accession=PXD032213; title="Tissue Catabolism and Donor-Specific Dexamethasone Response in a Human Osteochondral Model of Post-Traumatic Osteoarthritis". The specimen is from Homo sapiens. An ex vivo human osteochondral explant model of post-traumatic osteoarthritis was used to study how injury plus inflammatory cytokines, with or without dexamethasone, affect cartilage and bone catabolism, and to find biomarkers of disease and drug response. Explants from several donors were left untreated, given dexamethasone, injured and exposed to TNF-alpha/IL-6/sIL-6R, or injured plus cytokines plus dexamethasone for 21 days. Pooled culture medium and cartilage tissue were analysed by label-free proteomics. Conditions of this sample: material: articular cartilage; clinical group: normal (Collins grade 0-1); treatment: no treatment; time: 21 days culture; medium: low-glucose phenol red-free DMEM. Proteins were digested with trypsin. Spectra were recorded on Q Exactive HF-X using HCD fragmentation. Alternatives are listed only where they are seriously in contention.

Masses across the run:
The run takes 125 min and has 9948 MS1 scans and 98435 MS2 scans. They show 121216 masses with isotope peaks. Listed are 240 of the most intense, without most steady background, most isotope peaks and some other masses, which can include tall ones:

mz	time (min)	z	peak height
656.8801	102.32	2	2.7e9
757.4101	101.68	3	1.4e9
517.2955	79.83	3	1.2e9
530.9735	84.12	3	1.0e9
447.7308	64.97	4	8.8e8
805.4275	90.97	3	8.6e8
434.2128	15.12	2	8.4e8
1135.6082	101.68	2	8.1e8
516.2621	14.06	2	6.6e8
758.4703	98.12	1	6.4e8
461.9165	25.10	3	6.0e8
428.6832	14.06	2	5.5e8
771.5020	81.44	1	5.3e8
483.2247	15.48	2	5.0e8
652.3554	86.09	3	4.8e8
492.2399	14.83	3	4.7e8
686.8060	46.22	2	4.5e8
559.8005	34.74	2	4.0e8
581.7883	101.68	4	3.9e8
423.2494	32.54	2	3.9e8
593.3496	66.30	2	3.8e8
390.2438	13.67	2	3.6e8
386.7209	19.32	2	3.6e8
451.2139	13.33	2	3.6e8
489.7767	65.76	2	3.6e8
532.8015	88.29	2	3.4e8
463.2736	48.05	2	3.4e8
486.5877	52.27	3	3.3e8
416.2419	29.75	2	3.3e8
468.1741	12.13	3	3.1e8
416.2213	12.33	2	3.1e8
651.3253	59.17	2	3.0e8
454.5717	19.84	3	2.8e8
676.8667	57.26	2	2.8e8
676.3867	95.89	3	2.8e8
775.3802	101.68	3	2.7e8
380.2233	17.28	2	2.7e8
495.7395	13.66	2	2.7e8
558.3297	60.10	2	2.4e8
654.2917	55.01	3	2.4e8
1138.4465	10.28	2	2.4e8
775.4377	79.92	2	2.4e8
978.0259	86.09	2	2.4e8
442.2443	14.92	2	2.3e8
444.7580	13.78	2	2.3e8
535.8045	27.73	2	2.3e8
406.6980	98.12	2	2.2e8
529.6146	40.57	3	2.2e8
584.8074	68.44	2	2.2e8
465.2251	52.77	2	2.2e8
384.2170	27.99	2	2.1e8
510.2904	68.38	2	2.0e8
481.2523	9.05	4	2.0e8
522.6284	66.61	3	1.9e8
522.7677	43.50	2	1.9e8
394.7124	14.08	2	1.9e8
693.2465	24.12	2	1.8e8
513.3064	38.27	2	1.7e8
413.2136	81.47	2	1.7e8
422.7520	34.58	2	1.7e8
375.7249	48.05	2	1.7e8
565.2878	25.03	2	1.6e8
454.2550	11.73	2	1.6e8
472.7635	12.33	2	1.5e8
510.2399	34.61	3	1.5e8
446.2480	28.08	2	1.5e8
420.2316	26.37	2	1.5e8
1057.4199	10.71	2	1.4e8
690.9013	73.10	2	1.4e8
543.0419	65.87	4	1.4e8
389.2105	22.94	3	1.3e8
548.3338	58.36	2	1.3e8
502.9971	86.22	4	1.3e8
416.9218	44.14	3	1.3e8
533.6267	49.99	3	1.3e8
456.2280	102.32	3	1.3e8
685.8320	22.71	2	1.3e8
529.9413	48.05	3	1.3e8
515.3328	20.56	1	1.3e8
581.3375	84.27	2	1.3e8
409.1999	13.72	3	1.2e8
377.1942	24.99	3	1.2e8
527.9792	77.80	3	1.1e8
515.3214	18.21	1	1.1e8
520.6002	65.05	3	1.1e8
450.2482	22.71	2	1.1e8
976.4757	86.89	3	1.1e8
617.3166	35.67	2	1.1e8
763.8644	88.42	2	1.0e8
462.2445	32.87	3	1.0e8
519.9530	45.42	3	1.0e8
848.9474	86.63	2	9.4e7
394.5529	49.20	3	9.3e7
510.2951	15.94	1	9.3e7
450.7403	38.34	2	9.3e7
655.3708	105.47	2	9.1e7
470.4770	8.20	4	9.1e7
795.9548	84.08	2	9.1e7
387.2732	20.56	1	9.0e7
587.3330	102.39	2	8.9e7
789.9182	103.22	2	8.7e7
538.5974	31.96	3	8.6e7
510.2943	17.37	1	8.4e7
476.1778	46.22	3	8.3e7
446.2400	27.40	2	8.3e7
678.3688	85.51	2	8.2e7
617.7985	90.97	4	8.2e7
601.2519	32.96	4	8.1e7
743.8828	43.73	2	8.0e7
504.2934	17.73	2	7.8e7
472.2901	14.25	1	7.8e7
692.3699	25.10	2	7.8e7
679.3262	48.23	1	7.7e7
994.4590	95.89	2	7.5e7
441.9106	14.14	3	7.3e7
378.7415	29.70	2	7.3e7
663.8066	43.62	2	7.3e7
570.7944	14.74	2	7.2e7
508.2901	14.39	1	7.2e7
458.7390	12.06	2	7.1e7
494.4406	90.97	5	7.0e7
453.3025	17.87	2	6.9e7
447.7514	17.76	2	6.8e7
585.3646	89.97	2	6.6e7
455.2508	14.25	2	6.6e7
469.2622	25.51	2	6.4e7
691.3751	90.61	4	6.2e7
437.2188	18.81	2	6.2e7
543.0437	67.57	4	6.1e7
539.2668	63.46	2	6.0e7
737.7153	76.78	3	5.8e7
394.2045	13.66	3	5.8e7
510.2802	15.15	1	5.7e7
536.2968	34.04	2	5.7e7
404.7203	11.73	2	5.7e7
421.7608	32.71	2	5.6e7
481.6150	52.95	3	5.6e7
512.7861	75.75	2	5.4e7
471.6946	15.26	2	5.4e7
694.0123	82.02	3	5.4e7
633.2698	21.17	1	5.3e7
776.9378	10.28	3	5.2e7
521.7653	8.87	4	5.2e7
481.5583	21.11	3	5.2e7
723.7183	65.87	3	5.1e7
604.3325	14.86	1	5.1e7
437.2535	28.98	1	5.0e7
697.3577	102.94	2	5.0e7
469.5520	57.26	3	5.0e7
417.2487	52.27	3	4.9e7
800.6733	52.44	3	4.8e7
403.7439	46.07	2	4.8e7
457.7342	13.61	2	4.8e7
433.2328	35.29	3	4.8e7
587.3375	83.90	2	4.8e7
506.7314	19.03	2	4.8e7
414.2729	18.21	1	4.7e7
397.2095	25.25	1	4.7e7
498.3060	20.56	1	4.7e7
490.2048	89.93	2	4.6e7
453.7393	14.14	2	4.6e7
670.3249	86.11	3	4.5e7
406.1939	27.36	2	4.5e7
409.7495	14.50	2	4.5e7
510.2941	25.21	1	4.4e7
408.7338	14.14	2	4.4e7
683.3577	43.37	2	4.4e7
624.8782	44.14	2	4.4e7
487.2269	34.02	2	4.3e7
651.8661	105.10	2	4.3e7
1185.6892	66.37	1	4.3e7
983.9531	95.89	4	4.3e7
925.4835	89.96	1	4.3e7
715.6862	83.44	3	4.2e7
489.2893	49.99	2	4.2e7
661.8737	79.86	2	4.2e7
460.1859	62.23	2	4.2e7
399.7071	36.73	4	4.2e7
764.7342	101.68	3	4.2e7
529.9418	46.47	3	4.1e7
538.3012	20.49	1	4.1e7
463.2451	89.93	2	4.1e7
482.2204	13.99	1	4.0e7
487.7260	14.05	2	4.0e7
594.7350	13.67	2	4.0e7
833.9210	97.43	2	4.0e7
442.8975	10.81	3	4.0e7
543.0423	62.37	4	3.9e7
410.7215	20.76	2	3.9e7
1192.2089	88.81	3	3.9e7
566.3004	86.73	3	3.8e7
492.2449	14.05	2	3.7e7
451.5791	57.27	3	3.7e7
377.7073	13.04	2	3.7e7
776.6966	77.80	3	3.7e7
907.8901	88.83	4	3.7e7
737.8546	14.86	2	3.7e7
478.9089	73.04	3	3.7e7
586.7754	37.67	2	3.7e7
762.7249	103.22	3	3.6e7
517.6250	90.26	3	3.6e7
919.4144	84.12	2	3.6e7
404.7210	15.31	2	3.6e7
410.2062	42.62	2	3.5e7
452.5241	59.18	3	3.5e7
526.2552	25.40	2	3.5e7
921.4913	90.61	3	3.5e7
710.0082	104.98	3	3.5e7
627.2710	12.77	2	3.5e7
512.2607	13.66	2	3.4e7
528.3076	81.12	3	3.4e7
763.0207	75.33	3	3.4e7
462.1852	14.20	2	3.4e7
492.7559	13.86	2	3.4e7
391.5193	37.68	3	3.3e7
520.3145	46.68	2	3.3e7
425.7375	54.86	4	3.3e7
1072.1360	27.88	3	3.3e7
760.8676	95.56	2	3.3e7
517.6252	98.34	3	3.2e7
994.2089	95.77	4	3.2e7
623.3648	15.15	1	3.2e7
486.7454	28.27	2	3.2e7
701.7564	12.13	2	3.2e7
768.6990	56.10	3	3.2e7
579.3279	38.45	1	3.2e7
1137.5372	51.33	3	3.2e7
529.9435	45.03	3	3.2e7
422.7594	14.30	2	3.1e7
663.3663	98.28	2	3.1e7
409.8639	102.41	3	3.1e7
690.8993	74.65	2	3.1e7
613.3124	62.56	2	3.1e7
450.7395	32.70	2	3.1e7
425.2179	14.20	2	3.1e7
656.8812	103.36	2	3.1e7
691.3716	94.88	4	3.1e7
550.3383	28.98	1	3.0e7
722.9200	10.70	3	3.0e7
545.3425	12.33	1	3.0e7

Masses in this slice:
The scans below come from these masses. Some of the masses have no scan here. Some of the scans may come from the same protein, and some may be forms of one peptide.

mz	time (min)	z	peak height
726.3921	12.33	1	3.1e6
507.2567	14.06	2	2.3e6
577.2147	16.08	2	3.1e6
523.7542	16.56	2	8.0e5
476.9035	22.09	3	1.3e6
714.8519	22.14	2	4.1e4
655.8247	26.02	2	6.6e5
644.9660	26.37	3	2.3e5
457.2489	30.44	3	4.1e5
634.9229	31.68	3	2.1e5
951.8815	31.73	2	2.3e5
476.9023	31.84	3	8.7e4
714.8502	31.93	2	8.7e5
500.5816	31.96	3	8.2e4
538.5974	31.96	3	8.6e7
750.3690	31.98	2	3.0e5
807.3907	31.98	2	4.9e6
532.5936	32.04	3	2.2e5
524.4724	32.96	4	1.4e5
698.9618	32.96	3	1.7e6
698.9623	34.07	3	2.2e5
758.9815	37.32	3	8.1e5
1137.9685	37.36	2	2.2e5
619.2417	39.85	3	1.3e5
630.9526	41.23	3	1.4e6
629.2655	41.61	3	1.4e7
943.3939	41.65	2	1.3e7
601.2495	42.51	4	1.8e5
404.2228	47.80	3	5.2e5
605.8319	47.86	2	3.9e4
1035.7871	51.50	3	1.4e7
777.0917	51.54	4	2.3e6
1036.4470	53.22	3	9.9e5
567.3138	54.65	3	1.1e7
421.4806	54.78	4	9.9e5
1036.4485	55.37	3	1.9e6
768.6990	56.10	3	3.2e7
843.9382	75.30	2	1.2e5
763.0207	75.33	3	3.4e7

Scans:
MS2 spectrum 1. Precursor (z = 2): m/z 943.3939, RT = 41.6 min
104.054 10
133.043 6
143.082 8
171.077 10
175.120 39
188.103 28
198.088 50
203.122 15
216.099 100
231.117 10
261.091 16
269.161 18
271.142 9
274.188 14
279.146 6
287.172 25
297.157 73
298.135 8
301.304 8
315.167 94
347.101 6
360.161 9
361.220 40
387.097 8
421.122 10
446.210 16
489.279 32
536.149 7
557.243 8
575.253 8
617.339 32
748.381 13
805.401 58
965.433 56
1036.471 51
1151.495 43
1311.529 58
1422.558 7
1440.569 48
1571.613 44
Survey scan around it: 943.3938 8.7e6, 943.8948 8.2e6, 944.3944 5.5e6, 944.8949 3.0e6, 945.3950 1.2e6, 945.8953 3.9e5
Candidates: {"NTVMEC(cam)DAC(cam)GMQQSVR": 0.99}
Source protein: Cartilage oligomeric matrix protein (COMP, P49747)
Labelled peaks: 216.099 b2+ | 315.167 b3+ | 297.157 b3-H2O+ | 805.401 y7+ | 1311.529 y11+ | 965.433 y8+ | 1036.471 y9+ | 198.088 b2-H2O+ | 1440.569 y12+ | 1571.613 y13+ | 1151.495 y10+ | 361.220 y3+ | 175.120 y1+ | 489.279 y4+ | 617.339 y5+ | 188.103 a2+ | 287.172 a3+ | 446.210 b4+ | 261.091 int(ME) | 203.122 int(VM-CO) | 274.188 y2+ | 748.381 y6+ | 231.117 int(VM) | 421.122 int(MEC(cam)) | 104.054 imm. M | 360.161 int(VME) | 557.243 b5-H2O+ | 575.253 b5+ | 536.149 int(MEC(cam)D) | 1422.558 y12-H2O+ | 133.043 imm. C(cam) | 347.101 int(C(cam)DA)

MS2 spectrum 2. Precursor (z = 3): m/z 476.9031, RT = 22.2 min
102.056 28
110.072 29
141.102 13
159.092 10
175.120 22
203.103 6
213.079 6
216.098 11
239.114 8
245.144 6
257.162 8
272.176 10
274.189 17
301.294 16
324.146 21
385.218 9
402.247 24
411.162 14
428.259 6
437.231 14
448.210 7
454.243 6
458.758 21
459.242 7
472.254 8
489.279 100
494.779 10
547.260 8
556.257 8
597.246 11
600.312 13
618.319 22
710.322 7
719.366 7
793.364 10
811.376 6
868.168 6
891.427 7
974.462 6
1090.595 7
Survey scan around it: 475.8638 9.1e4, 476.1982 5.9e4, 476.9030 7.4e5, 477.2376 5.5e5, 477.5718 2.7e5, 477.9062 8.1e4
Candidates: {"LWHTGDTESQVR": 0.99}
Source protein: Cartilage oligomeric matrix protein (COMP, P49747)
Labelled peaks: 489.279 y4+ | 110.072 imm. H | 102.056 imm. E | 402.247 y3+ | 618.319 y5+ | 175.120 y1+ | 324.146 int(WH) | 274.189 y2+ | 437.231 b3+ | 411.162 int(HTGD) | 600.312 y5-H2O+ | 216.098 int(SQ) | 272.176 a2+ | 159.092 imm. W | 793.364 b7-H2O+ | 385.218 y3-NH3+ | 257.162 y2-NH3+ | 239.114 int(HT) | 472.254 y4-NH3+ | 556.257 y10-H2O++ | 710.322 b6+ | 719.366 y6+ | 891.427 y8+ | 245.144 y4++ | 974.462 y9-H2O+ | 811.376 b7+

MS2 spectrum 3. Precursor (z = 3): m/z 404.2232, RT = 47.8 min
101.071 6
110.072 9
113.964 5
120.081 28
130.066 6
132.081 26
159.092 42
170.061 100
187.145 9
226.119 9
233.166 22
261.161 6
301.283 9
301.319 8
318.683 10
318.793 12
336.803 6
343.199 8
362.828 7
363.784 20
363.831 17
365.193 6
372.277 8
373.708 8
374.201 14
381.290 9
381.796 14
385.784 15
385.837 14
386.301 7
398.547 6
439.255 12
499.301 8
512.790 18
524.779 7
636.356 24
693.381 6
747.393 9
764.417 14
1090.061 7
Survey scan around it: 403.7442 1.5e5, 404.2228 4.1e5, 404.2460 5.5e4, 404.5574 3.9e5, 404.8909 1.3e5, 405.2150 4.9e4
Candidates: {"WFLQHRPQV": 0.99}
Source protein: Cartilage oligomeric matrix protein (COMP, P49747) (or a close relative)
Labelled peaks: 159.092 imm. W | 120.081 imm. F | 636.356 y5+ | 512.790 y8++ | 764.417 y6+ | 374.201 y6-NH3++ | 439.255 y7++ | 318.683 y5++ | 110.072 imm. H | 747.393 y6-NH3+ | 499.301 y4+ | 343.199 y3+ | 101.071 imm. Q | 398.547 prec-NH3+++

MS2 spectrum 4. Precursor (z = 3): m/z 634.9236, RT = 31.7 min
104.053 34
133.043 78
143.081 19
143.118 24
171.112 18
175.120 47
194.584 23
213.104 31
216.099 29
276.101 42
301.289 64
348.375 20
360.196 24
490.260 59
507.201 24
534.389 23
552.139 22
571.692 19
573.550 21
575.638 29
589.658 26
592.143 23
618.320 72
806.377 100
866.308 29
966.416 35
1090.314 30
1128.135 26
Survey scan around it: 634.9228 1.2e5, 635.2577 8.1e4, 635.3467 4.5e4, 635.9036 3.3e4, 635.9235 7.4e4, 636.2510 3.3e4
Candidates: {"NTVM(ox)EC(cam)DAC(cam)GMQQ(deam)SVR": 0.80}
Source protein: Cartilage oligomeric matrix protein (COMP, P49747), if the peptide is right
Labelled peaks: 806.377 y7+ | 133.043 imm. C(cam) | 618.320 y5+ | 490.260 y4+ | 175.120 y1+ | 966.416 y8+ | 104.053 imm. M | 216.099 b2+ | 866.308 b7+

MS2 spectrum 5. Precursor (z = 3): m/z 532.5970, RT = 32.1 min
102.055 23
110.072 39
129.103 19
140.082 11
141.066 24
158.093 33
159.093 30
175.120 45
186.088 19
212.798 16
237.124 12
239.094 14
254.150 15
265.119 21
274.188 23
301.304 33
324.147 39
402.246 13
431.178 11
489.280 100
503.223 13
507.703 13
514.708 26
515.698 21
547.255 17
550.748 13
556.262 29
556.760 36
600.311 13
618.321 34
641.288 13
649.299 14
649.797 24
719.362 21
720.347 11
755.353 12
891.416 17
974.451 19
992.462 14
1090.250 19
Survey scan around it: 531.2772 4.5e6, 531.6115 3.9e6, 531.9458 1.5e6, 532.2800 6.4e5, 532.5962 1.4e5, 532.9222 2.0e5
Compared with scan 2, this peptide measures about 167.08 Da heavier. The peaks in common include scan 2's y1+, y2+, y3+, y4+, y5+, y6+ and y8+.
Candidates: {"NALWHT(-h2o)GDTESQVR": 0.85}
Source protein: Cartilage oligomeric matrix protein (COMP, P49747)
Labelled peaks: 489.280 y4+ | 175.120 y1+ | 110.072 imm. H | 324.147 int(WH) | 556.760 y10++ M+1 | 618.321 y5+ | 158.093 a2+ | 159.093 imm. W | 556.262 y10++ | 141.066 int(T(-h2o)G) | 274.188 y2+ | 102.055 imm. E | 719.362 y6+ | 974.451 y9+ | 186.088 b2+ | 547.255 y10-H2O++ | 891.416 y8+ | 649.299 y11++ | 402.246 y3+ | 600.311 y5-H2O+

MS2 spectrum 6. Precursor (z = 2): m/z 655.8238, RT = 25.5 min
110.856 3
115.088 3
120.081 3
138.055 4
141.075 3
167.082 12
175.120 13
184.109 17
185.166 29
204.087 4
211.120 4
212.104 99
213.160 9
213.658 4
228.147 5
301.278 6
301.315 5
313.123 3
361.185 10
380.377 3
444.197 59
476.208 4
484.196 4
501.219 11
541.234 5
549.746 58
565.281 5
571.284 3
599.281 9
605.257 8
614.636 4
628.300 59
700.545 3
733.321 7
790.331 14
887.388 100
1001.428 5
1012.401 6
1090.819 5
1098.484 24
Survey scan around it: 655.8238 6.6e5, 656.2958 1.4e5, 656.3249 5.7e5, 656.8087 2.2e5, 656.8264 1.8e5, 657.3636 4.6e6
Candidates: {"LVPNPGQEDADR": 0.99}
Source protein: Cartilage oligomeric matrix protein (COMP, P49747)
Labelled peaks: 887.388 y8+ | 212.104 int(PN) | 444.197 y8++ | 549.746 y10++ | 185.166 a2+ | 1098.484 y10+ | 184.109 int(PN-CO) | 790.331 y7+ | 175.120 y1+ | 501.219 y9++ | 361.185 y3+ | 213.160 b2+ | 599.281 y11++ | 605.257 y5+ | 733.321 y6+ | 1001.428 y9+ | 541.234 y10-NH3++ | 476.208 y4+

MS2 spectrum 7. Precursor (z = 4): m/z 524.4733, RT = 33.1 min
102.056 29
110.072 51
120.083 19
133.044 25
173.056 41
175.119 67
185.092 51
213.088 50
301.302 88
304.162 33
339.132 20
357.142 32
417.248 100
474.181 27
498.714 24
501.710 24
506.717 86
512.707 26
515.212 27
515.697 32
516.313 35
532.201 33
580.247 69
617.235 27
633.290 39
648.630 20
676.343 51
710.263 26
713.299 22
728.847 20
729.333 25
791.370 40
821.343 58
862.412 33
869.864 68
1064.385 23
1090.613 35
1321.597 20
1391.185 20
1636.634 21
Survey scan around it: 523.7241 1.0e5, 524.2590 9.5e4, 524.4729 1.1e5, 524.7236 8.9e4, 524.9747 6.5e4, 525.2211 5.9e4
Candidates: {"PDGSPSEC(cam)HEHADC(cam)VLER": 0.99}
Source protein: Cartilage oligomeric matrix protein (COMP, P49747)
Labelled peaks: 417.248 y3+ | 580.247 y14+++ | 869.864 y14++ | 175.119 y1+ | 821.343 y13++ | 185.092 a2+ | 676.343 y5+ | 110.072 imm. H | 213.088 b2+ | 173.056 int(DG) | 791.370 y6+ | 633.290 y10++ | 516.313 y4+ | 304.162 y2+ | 862.412 y7+ | 357.142 b4+ | 102.056 imm. E | 617.235 b11++ | 710.263 b13++ | 133.044 imm. C(cam) | 713.299 y11++ | 339.132 b4-H2O+

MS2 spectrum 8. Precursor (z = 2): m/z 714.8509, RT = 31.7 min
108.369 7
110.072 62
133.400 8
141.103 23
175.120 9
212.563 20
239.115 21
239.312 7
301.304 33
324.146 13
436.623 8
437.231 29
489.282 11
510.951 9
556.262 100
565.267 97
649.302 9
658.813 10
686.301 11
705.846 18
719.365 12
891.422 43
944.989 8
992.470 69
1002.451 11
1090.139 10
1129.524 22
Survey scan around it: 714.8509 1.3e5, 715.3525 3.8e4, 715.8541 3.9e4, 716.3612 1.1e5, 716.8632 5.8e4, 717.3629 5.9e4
Same neutral mass as scan 2, at another charge, but 10 min later. Recurring here: scan 2's b3+, y1+, y4+, y6+ and y8+.
Candidates: {"LWHTGDTESQVR": 0.99}
Source protein: Cartilage oligomeric matrix protein (COMP, P49747)
Labelled peaks: 556.262 y10-H2O++ | 565.267 y10++ | 992.470 y9+ | 110.072 imm. H | 891.422 y8+ | 437.231 b3+ | 1129.524 y10+ | 239.115 int(HT) | 705.846 prec-H2O++ | 324.146 int(WH) | 719.365 y6+ | 489.282 y4+ | 175.120 y1+ | 649.302 y11-H2O++

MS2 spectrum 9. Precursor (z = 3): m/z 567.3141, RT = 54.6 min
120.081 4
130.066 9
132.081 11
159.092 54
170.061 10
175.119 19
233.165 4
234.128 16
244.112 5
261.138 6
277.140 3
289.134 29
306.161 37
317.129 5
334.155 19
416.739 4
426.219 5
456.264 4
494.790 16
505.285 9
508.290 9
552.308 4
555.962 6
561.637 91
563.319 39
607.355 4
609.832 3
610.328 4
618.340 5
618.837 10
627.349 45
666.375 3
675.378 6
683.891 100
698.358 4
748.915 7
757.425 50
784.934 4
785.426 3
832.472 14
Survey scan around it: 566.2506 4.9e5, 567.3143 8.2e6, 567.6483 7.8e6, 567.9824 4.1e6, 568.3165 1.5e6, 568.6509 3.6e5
Relative to scan 3, the neutral mass is about 489.27 Da heavier. Moved by the same mass, divided by the ion's charge: scan 3's y3+ to 832.472 (y7+ here), y5++ to 563.319 (y9++ here), y7++ to 683.891 (y11++ here), y8++ to 757.425 (y12++ here).
Candidates: {"WFLQHRPQVGYIR": 0.99}
Source protein: Cartilage oligomeric matrix protein (COMP, P49747) (or a close relative)
Labelled peaks: 683.891 y11++ | 561.637 prec-NH3+++ | 159.092 imm. W | 757.425 y12++ | 627.349 y10++ | 563.319 y9++ | 306.161 a2+ | 175.119 y1+ | 334.155 b2+ | 494.790 y8++ | 832.472 y7+ | 618.837 y10-NH3++ | 508.290 y4+ | 505.285 y12+++ | 748.915 y12-NH3++ | 675.378 y11-NH3++ | 426.219 b6-NH3++ | 120.081 imm. F | 416.739 y7++ | 698.358 b11-NH3++ | 456.264 y11+++ | 607.355 y5+

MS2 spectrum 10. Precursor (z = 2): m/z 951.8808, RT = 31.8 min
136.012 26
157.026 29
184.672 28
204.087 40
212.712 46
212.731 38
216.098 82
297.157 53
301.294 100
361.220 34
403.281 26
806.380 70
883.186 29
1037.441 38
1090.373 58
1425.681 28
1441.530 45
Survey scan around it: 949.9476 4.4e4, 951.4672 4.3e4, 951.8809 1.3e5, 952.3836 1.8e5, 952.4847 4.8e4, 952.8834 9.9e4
Candidates: {"NTVM(ox)EC(cam)DAC(cam)GMQQ(deam)SVR": 0.55, "NTVM(ox)EC(cam)DAC(cam)GMQ(deam)QSVR": 0.30}
These differ only in where the modification sits.
Source protein: Cartilage oligomeric matrix protein (COMP, P49747)
Labelled peaks (top candidate): 216.098 b2+ | 806.380 y7+ | 297.157 b3-H2O+ | 1441.530 y12+ | 1037.441 y9+ | 361.220 y3+

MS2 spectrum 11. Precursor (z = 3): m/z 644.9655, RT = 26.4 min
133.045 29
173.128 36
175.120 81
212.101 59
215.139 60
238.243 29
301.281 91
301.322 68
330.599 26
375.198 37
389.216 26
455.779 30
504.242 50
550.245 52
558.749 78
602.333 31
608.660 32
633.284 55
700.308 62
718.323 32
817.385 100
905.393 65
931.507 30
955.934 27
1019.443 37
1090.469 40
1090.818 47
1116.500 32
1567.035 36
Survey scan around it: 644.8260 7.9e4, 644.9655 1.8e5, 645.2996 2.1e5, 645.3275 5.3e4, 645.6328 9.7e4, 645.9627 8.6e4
Candidates: {"KDNC(cam)VTVPNSGQEDVDR": 0.99}
Source protein: Cartilage oligomeric matrix protein (COMP, P49747)
Labelled peaks: 817.385 b7+ | 175.120 y1+ | 558.749 y10++ | 905.393 y8+ | 700.308 b6-H2O+ | 633.284 y5+ | 550.245 y10-NH3++ | 504.242 y4+ | 1019.443 y9+ | 718.323 b6+ | 1116.500 y10+ | 133.045 imm. C(cam) | 389.216 y3+

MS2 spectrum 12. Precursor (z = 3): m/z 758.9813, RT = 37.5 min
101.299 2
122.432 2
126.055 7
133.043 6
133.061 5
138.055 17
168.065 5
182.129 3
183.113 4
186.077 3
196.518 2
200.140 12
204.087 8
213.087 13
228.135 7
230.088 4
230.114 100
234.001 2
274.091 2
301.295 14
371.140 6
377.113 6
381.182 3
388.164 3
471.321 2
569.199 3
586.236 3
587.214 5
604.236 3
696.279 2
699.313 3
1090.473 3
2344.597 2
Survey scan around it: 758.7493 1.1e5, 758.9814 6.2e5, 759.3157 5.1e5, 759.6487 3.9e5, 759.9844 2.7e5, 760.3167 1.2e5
Candidates: {"QVC(cam)TDINEC(cam)ETGQHNC(cam)VPN": 0.90}
Source protein: Cartilage oligomeric matrix protein (COMP, P49747)
Labelled peaks: 230.114 y2+ | 213.087 y2-NH3+ | 200.140 a2+ | 228.135 b2+ | 133.043 imm. C(cam) | 371.140 b3-NH3+ | 377.113 int(C(cam)TD) | 587.214 b5-NH3+ | 133.061 y1+ | 388.164 b3+ | 586.236 b5-H2O+ | 699.313 b6-H2O+ | 604.236 b5+

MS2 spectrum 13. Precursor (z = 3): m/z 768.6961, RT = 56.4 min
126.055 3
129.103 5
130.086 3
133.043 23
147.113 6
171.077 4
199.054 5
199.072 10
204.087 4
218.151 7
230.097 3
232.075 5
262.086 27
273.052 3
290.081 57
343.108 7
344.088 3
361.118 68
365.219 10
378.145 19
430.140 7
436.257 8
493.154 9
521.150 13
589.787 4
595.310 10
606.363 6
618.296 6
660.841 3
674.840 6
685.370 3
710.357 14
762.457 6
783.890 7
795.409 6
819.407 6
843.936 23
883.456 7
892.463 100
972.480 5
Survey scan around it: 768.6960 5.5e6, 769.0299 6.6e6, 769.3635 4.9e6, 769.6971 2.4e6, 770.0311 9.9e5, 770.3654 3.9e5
Candidates: {"C(cam)EAC(cam)PPGYSGPTHQGVGLAFAK": 0.99}
Source protein: Cartilage oligomeric matrix protein (COMP, P49747)
Labelled peaks: 892.463 y18++ | 361.118 b3+ | 290.081 b2+ | 262.086 a2+ | 843.936 y17++ | 133.043 a1+ | 521.150 b4+ | 365.219 y3+ | 493.154 a4+ | 436.257 y4+ | 218.151 y2+ | 883.456 y18-H2O++ | 343.108 b3-H2O+ | 762.457 y8+ | 795.409 y16++ | 147.113 y1+ | 606.363 y6+ | 972.480 y19++ | 129.103 y1-H2O+ | 232.075 int(AC(cam)) | 685.370 y14++ | 130.086 y1-NH3+

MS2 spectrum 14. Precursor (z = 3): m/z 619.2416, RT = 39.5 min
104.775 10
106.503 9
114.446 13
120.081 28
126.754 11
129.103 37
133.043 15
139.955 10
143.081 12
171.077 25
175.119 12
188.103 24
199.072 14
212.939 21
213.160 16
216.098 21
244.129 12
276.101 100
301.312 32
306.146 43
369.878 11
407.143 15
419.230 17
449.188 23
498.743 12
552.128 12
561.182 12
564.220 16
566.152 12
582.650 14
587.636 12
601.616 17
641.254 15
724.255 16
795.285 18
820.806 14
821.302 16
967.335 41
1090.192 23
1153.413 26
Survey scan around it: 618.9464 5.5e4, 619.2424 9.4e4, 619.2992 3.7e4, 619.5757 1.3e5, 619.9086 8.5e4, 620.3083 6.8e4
Candidates: {"NTDEDKWGDAC(cam)DNC(cam)R": 0.99}
Source protein: Cartilage oligomeric matrix protein (COMP, P49747)
Labelled peaks: 967.335 y8+ | 1153.413 y9+ | 188.103 a2+ | 449.188 y3+ | 216.098 b2+ | 795.285 y6+ | 564.220 y4+ | 821.302 y13++ M+1 | 724.255 y5+ | 641.254 y10++ | 133.043 imm. C(cam) | 820.806 y13++ | 199.072 b2-NH3+ | 175.119 y1+

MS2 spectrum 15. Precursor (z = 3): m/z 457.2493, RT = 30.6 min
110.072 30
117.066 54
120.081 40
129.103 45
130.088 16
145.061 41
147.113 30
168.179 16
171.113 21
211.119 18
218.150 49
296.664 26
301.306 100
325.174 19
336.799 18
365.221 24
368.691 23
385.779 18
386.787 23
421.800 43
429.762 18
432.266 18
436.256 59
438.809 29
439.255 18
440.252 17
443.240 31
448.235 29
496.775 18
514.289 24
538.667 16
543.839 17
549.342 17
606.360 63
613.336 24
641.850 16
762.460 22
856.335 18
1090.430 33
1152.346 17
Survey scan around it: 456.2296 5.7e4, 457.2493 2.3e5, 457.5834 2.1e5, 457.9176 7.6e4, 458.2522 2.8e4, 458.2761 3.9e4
Against scan 13, the neutral mass is about 934.34 Da lighter. The peaks in common include that scan's y1+, y2+, y3+, y4+, y6+ and y8+.
Candidates: {"SGPTHQGVGLAFAK": 0.99}
Source protein: Cartilage oligomeric matrix protein (COMP, P49747)
Labelled peaks: 606.360 y6+ | 436.256 y4+ | 117.066 a2+ | 218.150 y2+ | 129.103 y1-H2O+ | 145.061 b2+ | 120.081 imm. F | 147.113 y1+ | 110.072 imm. H | 613.336 y12++ | 365.221 y3+ | 514.289 y10++ | 762.460 y8+ | 171.113 int(GL) | 549.342 y5+ | 130.088 y1-NH3+ | 641.850 y13++

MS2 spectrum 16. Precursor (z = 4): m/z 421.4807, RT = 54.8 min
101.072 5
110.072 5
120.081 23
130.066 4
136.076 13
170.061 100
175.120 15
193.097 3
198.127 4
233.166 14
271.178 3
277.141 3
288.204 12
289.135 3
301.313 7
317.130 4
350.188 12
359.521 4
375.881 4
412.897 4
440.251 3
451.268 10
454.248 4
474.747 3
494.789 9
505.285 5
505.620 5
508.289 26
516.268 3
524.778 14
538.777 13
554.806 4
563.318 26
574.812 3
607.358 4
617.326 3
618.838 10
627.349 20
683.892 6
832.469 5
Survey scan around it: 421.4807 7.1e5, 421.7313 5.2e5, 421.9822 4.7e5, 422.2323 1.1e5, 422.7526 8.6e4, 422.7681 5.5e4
Candidates: unassigned

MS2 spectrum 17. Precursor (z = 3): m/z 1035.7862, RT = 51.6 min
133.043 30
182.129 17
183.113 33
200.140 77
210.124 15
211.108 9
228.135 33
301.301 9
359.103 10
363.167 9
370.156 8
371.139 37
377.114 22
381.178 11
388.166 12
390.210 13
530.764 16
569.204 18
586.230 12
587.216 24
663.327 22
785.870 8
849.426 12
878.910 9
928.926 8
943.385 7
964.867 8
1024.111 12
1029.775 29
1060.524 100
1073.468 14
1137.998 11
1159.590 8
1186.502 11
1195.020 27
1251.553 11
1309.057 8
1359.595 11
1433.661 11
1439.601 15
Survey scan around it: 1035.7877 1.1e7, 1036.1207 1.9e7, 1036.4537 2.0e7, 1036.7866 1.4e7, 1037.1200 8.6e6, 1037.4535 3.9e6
Compared with scan 12, this peptide measures about 830.41 Da heavier. Shared peaks include that scan's b2+ and b3+. Moved by the same mass: scan 12's y2+ to 1060.524 (y9+ here).
Candidates: {"QVC(cam)TDINEC(cam)ETGQHNC(cam)VPNSVC(cam)INTR": 0.99}
Source protein: Cartilage oligomeric matrix protein (COMP, P49747)
Labelled peaks: 1060.524 y9+ | 200.140 a2+ | 371.139 b3-NH3+ | 228.135 b2+ | 133.043 imm. C(cam) | 1029.775 prec-H2O+++ | 1195.020 y20++ | 587.216 b5-NH3+ | 377.114 int(C(cam)TD) | 663.327 y5+ | 530.764 y9++ | 1439.601 y24++ | 210.124 b2-H2O+ | 1073.468 y18++ | 390.210 y3+ | 586.230 b5-H2O+ | 849.426 y7+ | 388.166 b3+ | 1251.553 y21++ | 1186.502 y20-NH3++ | 1433.661 y12+ | 1359.595 y23++ | 1137.998 y19++ | 359.103 int(C(cam)TD-H2O) | 211.108 b2-NH3+ | 1309.057 y22++ | 1159.590 y10+ | 785.870 y13++ | 928.926 y16++ | 370.156 b3-H2O+ | 964.867 b16-H2O++ | 943.385 b8-NH3+

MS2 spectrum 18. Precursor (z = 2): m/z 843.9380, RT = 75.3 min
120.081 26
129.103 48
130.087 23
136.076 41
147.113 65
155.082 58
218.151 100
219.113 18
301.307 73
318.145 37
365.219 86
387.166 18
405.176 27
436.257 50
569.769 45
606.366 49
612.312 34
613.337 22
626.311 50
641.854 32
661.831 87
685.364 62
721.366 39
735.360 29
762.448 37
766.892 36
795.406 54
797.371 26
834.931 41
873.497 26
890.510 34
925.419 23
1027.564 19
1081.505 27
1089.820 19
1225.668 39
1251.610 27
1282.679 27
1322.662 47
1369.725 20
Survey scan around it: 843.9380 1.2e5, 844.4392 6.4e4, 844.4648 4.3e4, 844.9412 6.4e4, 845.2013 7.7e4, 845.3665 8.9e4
Relative to scan 15, this peptide measures about 317.14 Da heavier. The peaks in common include that scan's y1+, y2+, y3+, y4+, y6+, y8+, y12++ and y13++.
Candidates: {"PGYSGPTHQGVGLAFAK": 0.99}
Source protein: Cartilage oligomeric matrix protein (COMP, P49747)
Labelled peaks: 218.151 y2+ | 661.831 b14++ | 365.219 y3+ | 147.113 y1+ | 685.364 y14++ | 155.082 b2+ | 795.406 y16++ | 626.311 b13++ | 436.257 y4+ | 606.366 y6+ | 129.103 y1-H2O+ | 1322.662 b14+ | 569.769 b12++ | 834.931 prec-H2O++ | 136.076 imm. Y | 1225.668 y12+ | 762.448 y8+ | 318.145 b3+ | 766.892 y15++ | 890.510 y9+ | 641.854 y13++ | 735.360 b15++ | 1282.679 y13+ | 405.176 b4+ | 1251.610 b13+ | 1081.505 b11+ | 120.081 imm. F | 797.371 b8+ | 873.497 y9-NH3+ | 925.419 b9+ | 130.087 y1-NH3+ | 613.337 y12++ | 1369.725 y14+ | 1027.564 y10+ | 387.166 b4-H2O+ | 219.113 int(AF)

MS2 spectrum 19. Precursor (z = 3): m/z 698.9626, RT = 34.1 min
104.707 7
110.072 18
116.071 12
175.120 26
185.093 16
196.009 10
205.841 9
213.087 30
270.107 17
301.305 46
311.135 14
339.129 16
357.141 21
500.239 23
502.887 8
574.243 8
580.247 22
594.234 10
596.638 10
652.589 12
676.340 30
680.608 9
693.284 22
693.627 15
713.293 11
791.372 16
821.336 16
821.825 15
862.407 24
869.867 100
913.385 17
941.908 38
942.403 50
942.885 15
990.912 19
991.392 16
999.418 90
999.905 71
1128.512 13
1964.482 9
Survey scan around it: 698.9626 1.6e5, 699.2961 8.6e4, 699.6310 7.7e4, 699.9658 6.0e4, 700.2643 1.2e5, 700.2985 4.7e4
Same neutral mass as scan 7, in a different charge state. The peaks in common include scan 7's b4+, y1+, y5+, y6+, y7+, y11++, y13++ and y14++.
Candidates: {"PDGSPSEC(cam)HEHADC(cam)VLER": 0.99}
Source protein: Cartilage oligomeric matrix protein (COMP, P49747)
Labelled peaks: 869.867 y14++ | 999.418 y17++ | 942.403 y16++ M+1 | 941.908 y16++ | 213.087 b2+ | 676.340 y5+ | 175.120 y1+ | 862.407 y7+ | 500.239 y8++ | 693.284 prec-NH3+++ | 357.141 b4+ | 110.072 imm. H | 270.107 b3+ | 913.385 y15++ | 339.129 b4-H2O+ | 185.093 a2+ | 791.372 y6+ | 821.336 y13++ | 1128.512 y9+ | 713.293 y11++

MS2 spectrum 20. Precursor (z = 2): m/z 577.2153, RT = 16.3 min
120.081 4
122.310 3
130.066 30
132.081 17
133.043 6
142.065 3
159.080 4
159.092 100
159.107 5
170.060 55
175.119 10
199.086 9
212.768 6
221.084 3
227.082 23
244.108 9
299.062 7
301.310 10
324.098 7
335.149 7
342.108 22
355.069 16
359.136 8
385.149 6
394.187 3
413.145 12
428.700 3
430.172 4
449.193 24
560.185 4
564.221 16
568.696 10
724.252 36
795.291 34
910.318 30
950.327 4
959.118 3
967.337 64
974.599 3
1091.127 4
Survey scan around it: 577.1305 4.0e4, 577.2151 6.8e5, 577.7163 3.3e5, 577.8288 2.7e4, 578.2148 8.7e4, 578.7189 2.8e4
Compared with scan 14, this peptide measures about 702.29 Da lighter. The peaks in common include that scan's y1+, y3+, y4+, y5+, y6+ and y8+.
Candidates: {"WGDAC(cam)DNC(cam)R": 0.99}
Source protein: Cartilage oligomeric matrix protein (COMP, P49747)
Labelled peaks: 159.092 imm. W | 967.337 y8+ | 724.252 y5+ | 795.291 y6+ | 910.318 y7+ | 449.193 y3+ | 564.221 y4+ | 568.696 prec-NH3++ | 175.119 y1+ | 244.108 b2+ | 359.136 b3+ | 335.149 y2+ | 133.043 imm. C(cam) | 430.172 b4+

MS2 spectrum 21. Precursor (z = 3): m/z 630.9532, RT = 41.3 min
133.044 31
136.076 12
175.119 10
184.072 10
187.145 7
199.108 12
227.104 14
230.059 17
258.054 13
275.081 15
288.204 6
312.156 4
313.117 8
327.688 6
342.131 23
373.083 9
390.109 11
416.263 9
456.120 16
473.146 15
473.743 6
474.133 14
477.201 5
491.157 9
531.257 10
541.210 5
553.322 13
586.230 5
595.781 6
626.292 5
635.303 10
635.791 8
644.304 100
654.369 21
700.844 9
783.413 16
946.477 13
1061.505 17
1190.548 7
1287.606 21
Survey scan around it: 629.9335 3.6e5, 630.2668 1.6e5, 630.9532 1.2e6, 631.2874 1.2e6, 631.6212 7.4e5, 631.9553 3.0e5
Candidates: {"C(cam)NDTIPEDYETHQLR": 0.99}
Source protein: Cartilage oligomeric matrix protein (COMP, P49747)
Labelled peaks: 644.304 y10++ | 133.044 a1+ | 342.131 int(PED) | 1287.606 y10+ | 654.369 y5+ | 1061.505 y8+ | 783.413 y6+ | 275.081 b2+ | 473.146 b4-H2O+ | 227.104 int(PE) | 474.133 b4-NH3+ | 553.322 y4+ | 946.477 y7+ | 258.054 b2-NH3+ | 136.076 imm. Y | 199.108 int(PE-CO) | 390.109 b3+ | 175.119 y1+ | 635.303 y10-H2O++ | 531.257 y8++ | 491.157 b4+ | 416.263 y3+ | 373.083 b3-NH3+ | 700.844 y11++ | 635.791 y10-NH3++ | 1190.548 y9+ | 473.743 y7++ | 595.781 y9++ | 288.204 y2+ | 327.688 y5++ | 586.230 b5-H2O+

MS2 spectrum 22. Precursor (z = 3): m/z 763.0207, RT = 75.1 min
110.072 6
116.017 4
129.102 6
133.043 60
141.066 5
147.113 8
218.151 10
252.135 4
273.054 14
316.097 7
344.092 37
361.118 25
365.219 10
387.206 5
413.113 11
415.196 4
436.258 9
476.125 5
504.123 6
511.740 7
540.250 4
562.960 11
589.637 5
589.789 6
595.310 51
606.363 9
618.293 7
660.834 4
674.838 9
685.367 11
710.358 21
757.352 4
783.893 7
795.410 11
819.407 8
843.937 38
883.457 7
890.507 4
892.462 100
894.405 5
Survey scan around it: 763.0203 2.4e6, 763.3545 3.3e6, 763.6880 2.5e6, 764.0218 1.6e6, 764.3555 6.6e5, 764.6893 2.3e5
Compared with scan 13, this peptide measures about 17.03 Da lighter. Shared peaks include scan 13's y2+, y3+, y4+, y6+, y14++, y16++, y17++ and y18++. Shifted by that mass: that scan's b2+ to 273.054, b3+ to 344.092, b4+ to 504.123.
Candidates: {"C(pyrocam)EAC(cam)PPGYSGPTHQGVGLAFAK": 0.75}
Source protein: Cartilage oligomeric matrix protein (COMP, P49747), if the peptide is right
Labelled peaks: 892.462 y18++ | 133.043 imm. C(cam) | 843.937 y17++ | 344.092 b3+ | 361.118 int(EAC(cam)) | 273.054 b2+ | 795.410 y16++ | 685.367 y14++ | 365.219 y3+ | 218.151 y2+ | 606.363 y6+ | 436.258 y4+ | 147.113 y1+ | 883.457 y18-H2O++ | 316.097 a3+ | 110.072 imm. H | 504.123 b4+ | 129.102 y1-H2O+ | 476.125 a4+ | 116.017 a1+ | 890.507 y9+ | 252.135 int(PPG) | 415.196 int(PPGY)

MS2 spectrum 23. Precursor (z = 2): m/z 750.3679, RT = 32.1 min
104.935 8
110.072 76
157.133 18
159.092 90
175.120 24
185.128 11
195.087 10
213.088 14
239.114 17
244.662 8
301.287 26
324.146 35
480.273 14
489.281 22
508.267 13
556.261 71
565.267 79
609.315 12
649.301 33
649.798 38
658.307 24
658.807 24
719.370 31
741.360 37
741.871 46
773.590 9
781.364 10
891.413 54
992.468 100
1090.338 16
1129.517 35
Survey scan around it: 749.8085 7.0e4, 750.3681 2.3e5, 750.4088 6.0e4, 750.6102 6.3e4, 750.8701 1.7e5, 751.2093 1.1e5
Against scan 2, the neutral mass is about 71.03 Da heavier. Shared peaks include scan 2's y1+, y4+, y6+ and y8+. Shifted by that mass: that scan's b3+ to 508.267 (b4+ here), b6+ to 781.364 (b7+ here).
Candidates: {"ALWHTGDTESQVR": 0.99}
Source protein: Cartilage oligomeric matrix protein (COMP, P49747)
Labelled peaks: 992.468 y9+ | 159.092 imm. W | 565.267 y10++ | 110.072 imm. H | 556.261 y10-H2O++ | 891.413 y8+ | 649.798 y11-NH3++ | 741.360 prec-H2O++ | 1129.517 y10+ | 324.146 int(WH) | 649.301 y11-H2O++ | 719.370 y6+ | 658.807 y11++ M+1 | 658.307 y11++ | 175.120 y1+ | 489.281 y4+ | 157.133 a2+ | 239.114 int(HT) | 480.273 a4+ | 508.267 b4+ | 609.315 b5+ | 185.128 b2+ | 781.364 b7+

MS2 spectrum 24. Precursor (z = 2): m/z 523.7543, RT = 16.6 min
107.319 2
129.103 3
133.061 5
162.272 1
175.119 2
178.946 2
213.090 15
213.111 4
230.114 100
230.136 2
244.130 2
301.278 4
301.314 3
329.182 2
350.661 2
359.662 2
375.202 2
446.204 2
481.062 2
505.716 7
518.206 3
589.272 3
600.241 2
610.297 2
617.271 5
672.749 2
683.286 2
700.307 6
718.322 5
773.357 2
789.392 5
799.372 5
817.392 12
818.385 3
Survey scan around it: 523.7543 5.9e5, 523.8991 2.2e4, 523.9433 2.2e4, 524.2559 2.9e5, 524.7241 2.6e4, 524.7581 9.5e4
Against scan 11, this peptide measures about 886.38 Da lighter. Shared peaks include that scan's b6+ and b7+. Moved by the same mass: that scan's y9+ to 133.061 (y1+ here), y10+ to 230.114 (y2+ here).
Candidates: {"KDNC(cam)VTVPN": 0.99}
Source protein: Cartilage oligomeric matrix protein (COMP, P49747)
Labelled peaks: 230.114 y2+ | 213.090 y2-NH3+ | 817.392 b7+ | 700.307 b6-H2O+ | 799.372 b7-H2O+ | 617.271 b5+ | 718.322 b6+ | 133.061 y1+ | 789.392 a7+ | 518.206 b4+ | 329.182 y3+ | 350.661 b6-H2O++ | 600.241 b5-NH3+ | 244.130 b2+ | 359.662 b6++

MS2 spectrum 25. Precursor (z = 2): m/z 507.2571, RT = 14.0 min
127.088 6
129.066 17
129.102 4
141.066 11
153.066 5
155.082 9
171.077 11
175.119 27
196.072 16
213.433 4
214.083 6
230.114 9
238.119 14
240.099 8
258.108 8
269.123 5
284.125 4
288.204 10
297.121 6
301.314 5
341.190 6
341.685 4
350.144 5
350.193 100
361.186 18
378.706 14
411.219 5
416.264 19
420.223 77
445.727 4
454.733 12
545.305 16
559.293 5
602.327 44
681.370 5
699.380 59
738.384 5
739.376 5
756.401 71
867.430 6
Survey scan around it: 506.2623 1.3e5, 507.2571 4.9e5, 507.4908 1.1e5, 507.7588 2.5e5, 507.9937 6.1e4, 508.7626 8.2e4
Candidates: {"SST(-h2o)GPGEQLR": 0.70, "S(-h2o)STGPGEQLR": 0.10, "SS(-h2o)TGPGEQLR": 0.10}
These differ only in where the modification sits.
Source protein: Cartilage oligomeric matrix protein (COMP, P49747)
Labelled peaks (top candidate): 350.193 y6++ | 420.223 y8++ | 756.401 y7+ | 699.380 y6+ | 602.327 y5+ | 175.119 y1+ | 416.264 y3+ | 545.305 y4+ | 238.119 int(T(-h2o)GP) | 378.706 y7++ | 454.733 y9-H2O++ | 141.066 int(T(-h2o)G) | 171.077 int(ST(-h2o)) | 288.204 y2+ | 230.114 a3+ | 155.082 int(GP) | 240.099 b3-H2O+ | 258.108 b3+ | 127.088 int(GP-CO) | 341.190 y6-H2O++ | 297.121 b4-H2O+ | 681.370 y6-H2O+ | 411.219 y8-H2O++ | 153.066 int(ST(-h2o)-H2O) | 738.384 y7-H2O+ | 739.376 y7-NH3+ | 284.125 int(PGE)

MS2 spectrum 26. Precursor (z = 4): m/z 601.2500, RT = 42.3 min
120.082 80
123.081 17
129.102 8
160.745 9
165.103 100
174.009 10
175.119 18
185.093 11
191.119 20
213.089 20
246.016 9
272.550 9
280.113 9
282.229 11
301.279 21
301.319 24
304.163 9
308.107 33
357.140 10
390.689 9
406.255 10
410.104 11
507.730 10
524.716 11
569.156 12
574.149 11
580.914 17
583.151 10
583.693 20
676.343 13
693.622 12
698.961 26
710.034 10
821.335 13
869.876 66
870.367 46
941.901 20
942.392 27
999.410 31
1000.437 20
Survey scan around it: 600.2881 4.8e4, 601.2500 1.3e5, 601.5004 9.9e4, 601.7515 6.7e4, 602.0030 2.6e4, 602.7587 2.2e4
Against scan 19, the neutral mass is about 307.10 Da heavier. Recurring here: scan 19's y1+, y5+, y13++, y14++, y16++ and y17++.
Candidates: {"FC(cam)PDGSPSEC(cam)HEHADC(cam)VLER": 0.90}
Source protein: Cartilage oligomeric matrix protein (COMP, P49747)
Labelled peaks: 120.082 imm. F | 869.876 y14++ | 308.107 b2+ | 999.410 y17++ | 698.961 y18+++ | 941.901 y16++ | 175.119 y1+ | 676.343 y5+ | 821.335 y13++ | 357.140 int(PDGS) | 280.113 a2+ | 304.163 y2+

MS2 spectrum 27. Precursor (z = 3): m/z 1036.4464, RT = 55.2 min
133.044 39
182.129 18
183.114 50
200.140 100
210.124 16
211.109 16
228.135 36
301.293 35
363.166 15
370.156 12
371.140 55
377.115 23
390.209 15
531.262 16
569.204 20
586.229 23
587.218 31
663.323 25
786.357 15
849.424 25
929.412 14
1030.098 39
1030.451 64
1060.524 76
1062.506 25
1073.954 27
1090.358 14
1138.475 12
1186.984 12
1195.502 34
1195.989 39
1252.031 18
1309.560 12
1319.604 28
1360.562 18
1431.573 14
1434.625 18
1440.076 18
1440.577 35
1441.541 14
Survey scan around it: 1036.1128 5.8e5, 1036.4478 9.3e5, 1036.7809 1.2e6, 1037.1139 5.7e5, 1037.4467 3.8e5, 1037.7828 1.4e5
Candidates: {"QVC(cam)TDINEC(cam)ETGQHN(deam)C(cam)VPNSVC(cam)INTR isolated at M+1": 0.85}
Source protein: Cartilage oligomeric matrix protein (COMP, P49747)
Labelled peaks: 200.140 a2+ | 1060.524 y9+ | 1030.451 prec-NH3+++ | 371.140 b3-NH3+ | 1030.098 prec-H2O+++ | 133.044 imm. C(cam) | 228.135 b2+ | 1440.577 y24++ M+1 | 1195.502 y20++ | 587.218 b5-NH3+ | 1319.604 y11+ | 1073.954 y18++ | 663.323 y5+ | 849.424 y7+ | 586.229 b5-H2O+ | 1252.031 y21++ | 1434.625 y12+ | 1440.076 y24++ | 210.124 b2-H2O+ | 211.109 b2-NH3+ | 786.357 y13++ | 390.209 y3+ | 929.412 y16++ | 1431.573 y24-NH3++ | 370.156 b3-H2O+ | 1138.475 y19++ | 1309.560 y22++ | 1186.984 y20-NH3++

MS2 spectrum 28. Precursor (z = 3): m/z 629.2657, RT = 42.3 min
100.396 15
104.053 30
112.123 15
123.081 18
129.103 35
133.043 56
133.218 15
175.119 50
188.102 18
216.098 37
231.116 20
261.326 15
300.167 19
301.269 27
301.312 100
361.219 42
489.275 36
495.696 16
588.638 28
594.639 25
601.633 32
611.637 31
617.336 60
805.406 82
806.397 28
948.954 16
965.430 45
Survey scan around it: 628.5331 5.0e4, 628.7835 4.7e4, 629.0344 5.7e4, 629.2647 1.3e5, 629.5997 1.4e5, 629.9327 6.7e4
The same neutral mass as scan 1, at another charge. The peaks in common include scan 1's b2+, y1+, y3+, y4+, y5+, y7+ and y8+.
Candidates: {"NTVMEC(cam)DAC(cam)GMQQSVR": 0.90}
Source protein: Cartilage oligomeric matrix protein (COMP, P49747)
Labelled peaks: 805.406 y7+ | 617.336 y5+ | 133.043 imm. C(cam) | 175.119 y1+ | 965.430 y8+ | 361.219 y3+ | 216.098 b2+ | 489.275 y4+ | 104.053 imm. M | 231.116 int(VM) | 300.167 y5-H2O++ | 188.102 a2+

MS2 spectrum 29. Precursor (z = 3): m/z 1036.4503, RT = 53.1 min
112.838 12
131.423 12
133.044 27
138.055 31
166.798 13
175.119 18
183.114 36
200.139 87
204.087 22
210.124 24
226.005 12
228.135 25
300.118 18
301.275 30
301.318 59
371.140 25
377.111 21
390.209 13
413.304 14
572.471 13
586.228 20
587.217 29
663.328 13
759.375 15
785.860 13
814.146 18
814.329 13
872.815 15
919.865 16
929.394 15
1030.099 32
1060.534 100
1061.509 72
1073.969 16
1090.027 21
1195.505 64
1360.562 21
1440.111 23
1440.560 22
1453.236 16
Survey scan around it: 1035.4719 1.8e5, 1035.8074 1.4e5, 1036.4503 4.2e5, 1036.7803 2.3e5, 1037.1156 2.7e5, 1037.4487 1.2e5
Candidates: {"QVC(cam)TDINEC(cam)ETGQ(deam)HNC(cam)VPNSVC(cam)INTR isolated at M+1": 0.65, "QVC(cam)TDIN(deam)EC(cam)ETGQHNC(cam)VPNSVC(cam)INTR isolated at M+1": 0.25}
Source protein: Cartilage oligomeric matrix protein (COMP, P49747)
Labelled peaks (top candidate): 1060.534 y9+ | 200.139 a2+ | 1195.505 y20++ | 1030.099 prec-H2O+++ | 587.217 b5-NH3+ | 133.044 imm. C(cam) | 371.140 b3-NH3+ | 228.135 b2+ | 210.124 b2-H2O+ | 1440.111 y24++ | 377.111 int(C(cam)TD) | 586.228 b5-H2O+ | 175.119 y1+ | 1073.969 y18++ | 785.860 y13++ | 390.209 y3+ | 814.329 b7-NH3+ | 663.328 y5+

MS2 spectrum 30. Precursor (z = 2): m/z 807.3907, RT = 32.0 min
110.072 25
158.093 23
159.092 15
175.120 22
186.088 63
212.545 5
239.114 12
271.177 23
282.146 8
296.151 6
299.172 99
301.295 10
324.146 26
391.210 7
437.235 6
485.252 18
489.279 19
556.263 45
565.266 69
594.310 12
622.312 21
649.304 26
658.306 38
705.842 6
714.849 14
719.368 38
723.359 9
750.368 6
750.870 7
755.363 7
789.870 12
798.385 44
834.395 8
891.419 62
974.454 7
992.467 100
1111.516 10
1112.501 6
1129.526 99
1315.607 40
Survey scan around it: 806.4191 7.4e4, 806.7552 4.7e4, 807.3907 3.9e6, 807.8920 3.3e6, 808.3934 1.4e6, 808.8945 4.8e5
Against scan 5, the neutral mass is about 18.00 Da heavier. Shared peaks include scan 5's b2+, y1+, y4+, y6+ and y8+. Shifted by that mass, divided by the ion's charge: scan 5's y9+ to 992.467, y10++ to 565.266, y11++ to 658.306.
Candidates: {"NALWHTGDTESQVR": 0.99}
Source protein: Cartilage oligomeric matrix protein (COMP, P49747)
Labelled peaks: 992.467 y9+ | 1129.526 y10+ | 299.172 b3+ | 565.266 y10++ | 186.088 b2+ | 891.419 y8+ | 556.263 y10-H2O++ | 798.385 prec-H2O++ | 1315.607 y11+ | 719.368 y6+ | 658.306 y11++ | 649.304 y11-H2O++ | 324.146 int(WH) | 110.072 imm. H | 158.093 a2+ | 271.177 a3+ | 175.120 y1+ | 622.312 b5+ | 489.279 y4+ | 485.252 b4+ | 159.092 imm. W | 714.849 y12++ | 239.114 int(HT) | 1111.516 y10-H2O+ | 723.359 b6+ | 282.146 b3-NH3+ | 834.395 y7+ | 750.870 y13++ M+1 | 974.454 y9-H2O+ | 296.151 int(WH-CO) | 705.842 y12-H2O++ | 750.368 y13++ | 1112.501 y10-NH3+

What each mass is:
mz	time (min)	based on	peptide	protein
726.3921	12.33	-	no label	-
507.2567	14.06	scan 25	SST(-h2o)GPGEQLR (site uncertain)	COMP
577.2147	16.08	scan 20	WGDAC(cam)DNC(cam)R	COMP
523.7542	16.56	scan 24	KDNC(cam)VTVPN	COMP
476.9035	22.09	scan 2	LWHTGDTESQVR	COMP
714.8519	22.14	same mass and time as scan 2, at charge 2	LWHTGDTESQVR	COMP
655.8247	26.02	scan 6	LVPNPGQEDADR	COMP
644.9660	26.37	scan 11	KDNC(cam)VTVPNSGQEDVDR	COMP
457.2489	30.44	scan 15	SGPTHQGVGLAFAK	COMP
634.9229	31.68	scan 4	NTVM(ox)EC(cam)DAC(cam)GMQQ(deam)SVR (uncertain)	COMP, if the peptide is right
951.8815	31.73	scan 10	NTVM(ox)EC(cam)DAC(cam)GMQQ(deam)SVR (site uncertain)	COMP
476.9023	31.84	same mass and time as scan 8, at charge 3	LWHTGDTESQVR	COMP
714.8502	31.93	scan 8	LWHTGDTESQVR	COMP
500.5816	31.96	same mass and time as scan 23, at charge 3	ALWHTGDTESQVR	COMP
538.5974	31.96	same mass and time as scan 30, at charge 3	NALWHTGDTESQVR	COMP
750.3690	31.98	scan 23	ALWHTGDTESQVR	COMP
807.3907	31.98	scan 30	NALWHTGDTESQVR	COMP
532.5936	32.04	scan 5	NALWHT(-h2o)GDTESQVR	COMP
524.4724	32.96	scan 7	PDGSPSEC(cam)HEHADC(cam)VLER	COMP
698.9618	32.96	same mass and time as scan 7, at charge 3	PDGSPSEC(cam)HEHADC(cam)VLER	COMP
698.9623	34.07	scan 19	PDGSPSEC(cam)HEHADC(cam)VLER	COMP
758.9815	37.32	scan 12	QVC(cam)TDINEC(cam)ETGQHNC(cam)VPN	COMP
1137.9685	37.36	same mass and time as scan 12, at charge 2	QVC(cam)TDINEC(cam)ETGQHNC(cam)VPN	COMP
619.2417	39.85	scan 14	NTDEDKWGDAC(cam)DNC(cam)R	COMP
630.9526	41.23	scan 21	C(cam)NDTIPEDYETHQLR	COMP
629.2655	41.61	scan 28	NTVMEC(cam)DAC(cam)GMQQSVR	COMP
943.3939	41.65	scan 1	NTVMEC(cam)DAC(cam)GMQQSVR	COMP
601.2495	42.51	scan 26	FC(cam)PDGSPSEC(cam)HEHADC(cam)VLER	COMP
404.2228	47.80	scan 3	WFLQHRPQV	COMP (or a close relative)
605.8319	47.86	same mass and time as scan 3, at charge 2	WFLQHRPQV	COMP (or a close relative)
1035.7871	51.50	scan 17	QVC(cam)TDINEC(cam)ETGQHNC(cam)VPNSVC(cam)INTR	COMP
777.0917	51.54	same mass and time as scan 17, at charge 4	QVC(cam)TDINEC(cam)ETGQHNC(cam)VPNSVC(cam)INTR	COMP
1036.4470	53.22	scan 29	QVC(cam)TDINEC(cam)ETGQ(deam)HNC(cam)VPNSVC(cam)INTR isolated at M+1 (uncertain)	COMP
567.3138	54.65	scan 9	WFLQHRPQVGYIR	COMP (or a close relative)
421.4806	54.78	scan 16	no label	-
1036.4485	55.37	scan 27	QVC(cam)TDINEC(cam)ETGQHN(deam)C(cam)VPNSVC(cam)INTR isolated at M+1	COMP
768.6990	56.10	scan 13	C(cam)EAC(cam)PPGYSGPTHQGVGLAFAK	COMP
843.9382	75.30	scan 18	PGYSGPTHQGVGLAFAK	COMP
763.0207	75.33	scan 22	C(pyrocam)EAC(cam)PPGYSGPTHQGVGLAFAK (uncertain)	COMP, if the peptide is right

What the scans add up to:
- Scans 1, 2, 3, 5, 6, 7, 8, 9, 10, 11, 12, 13, 14, 15, 17, 18, 19, 20, 21, 23, 24, 25, 26, 27, 28, 29 and 30: 20 peptides of Cartilage oligomeric matrix protein (COMP, P49747). These scans cover residues 64-79, 151-172, 176-201, 228-247, 289-305, 338-352, 486-497, 642-665, 684-696 and 741-755 of its 757 residues. 2 of the peptides could also come from a close relative. Scans 4 and 22 may belong here too.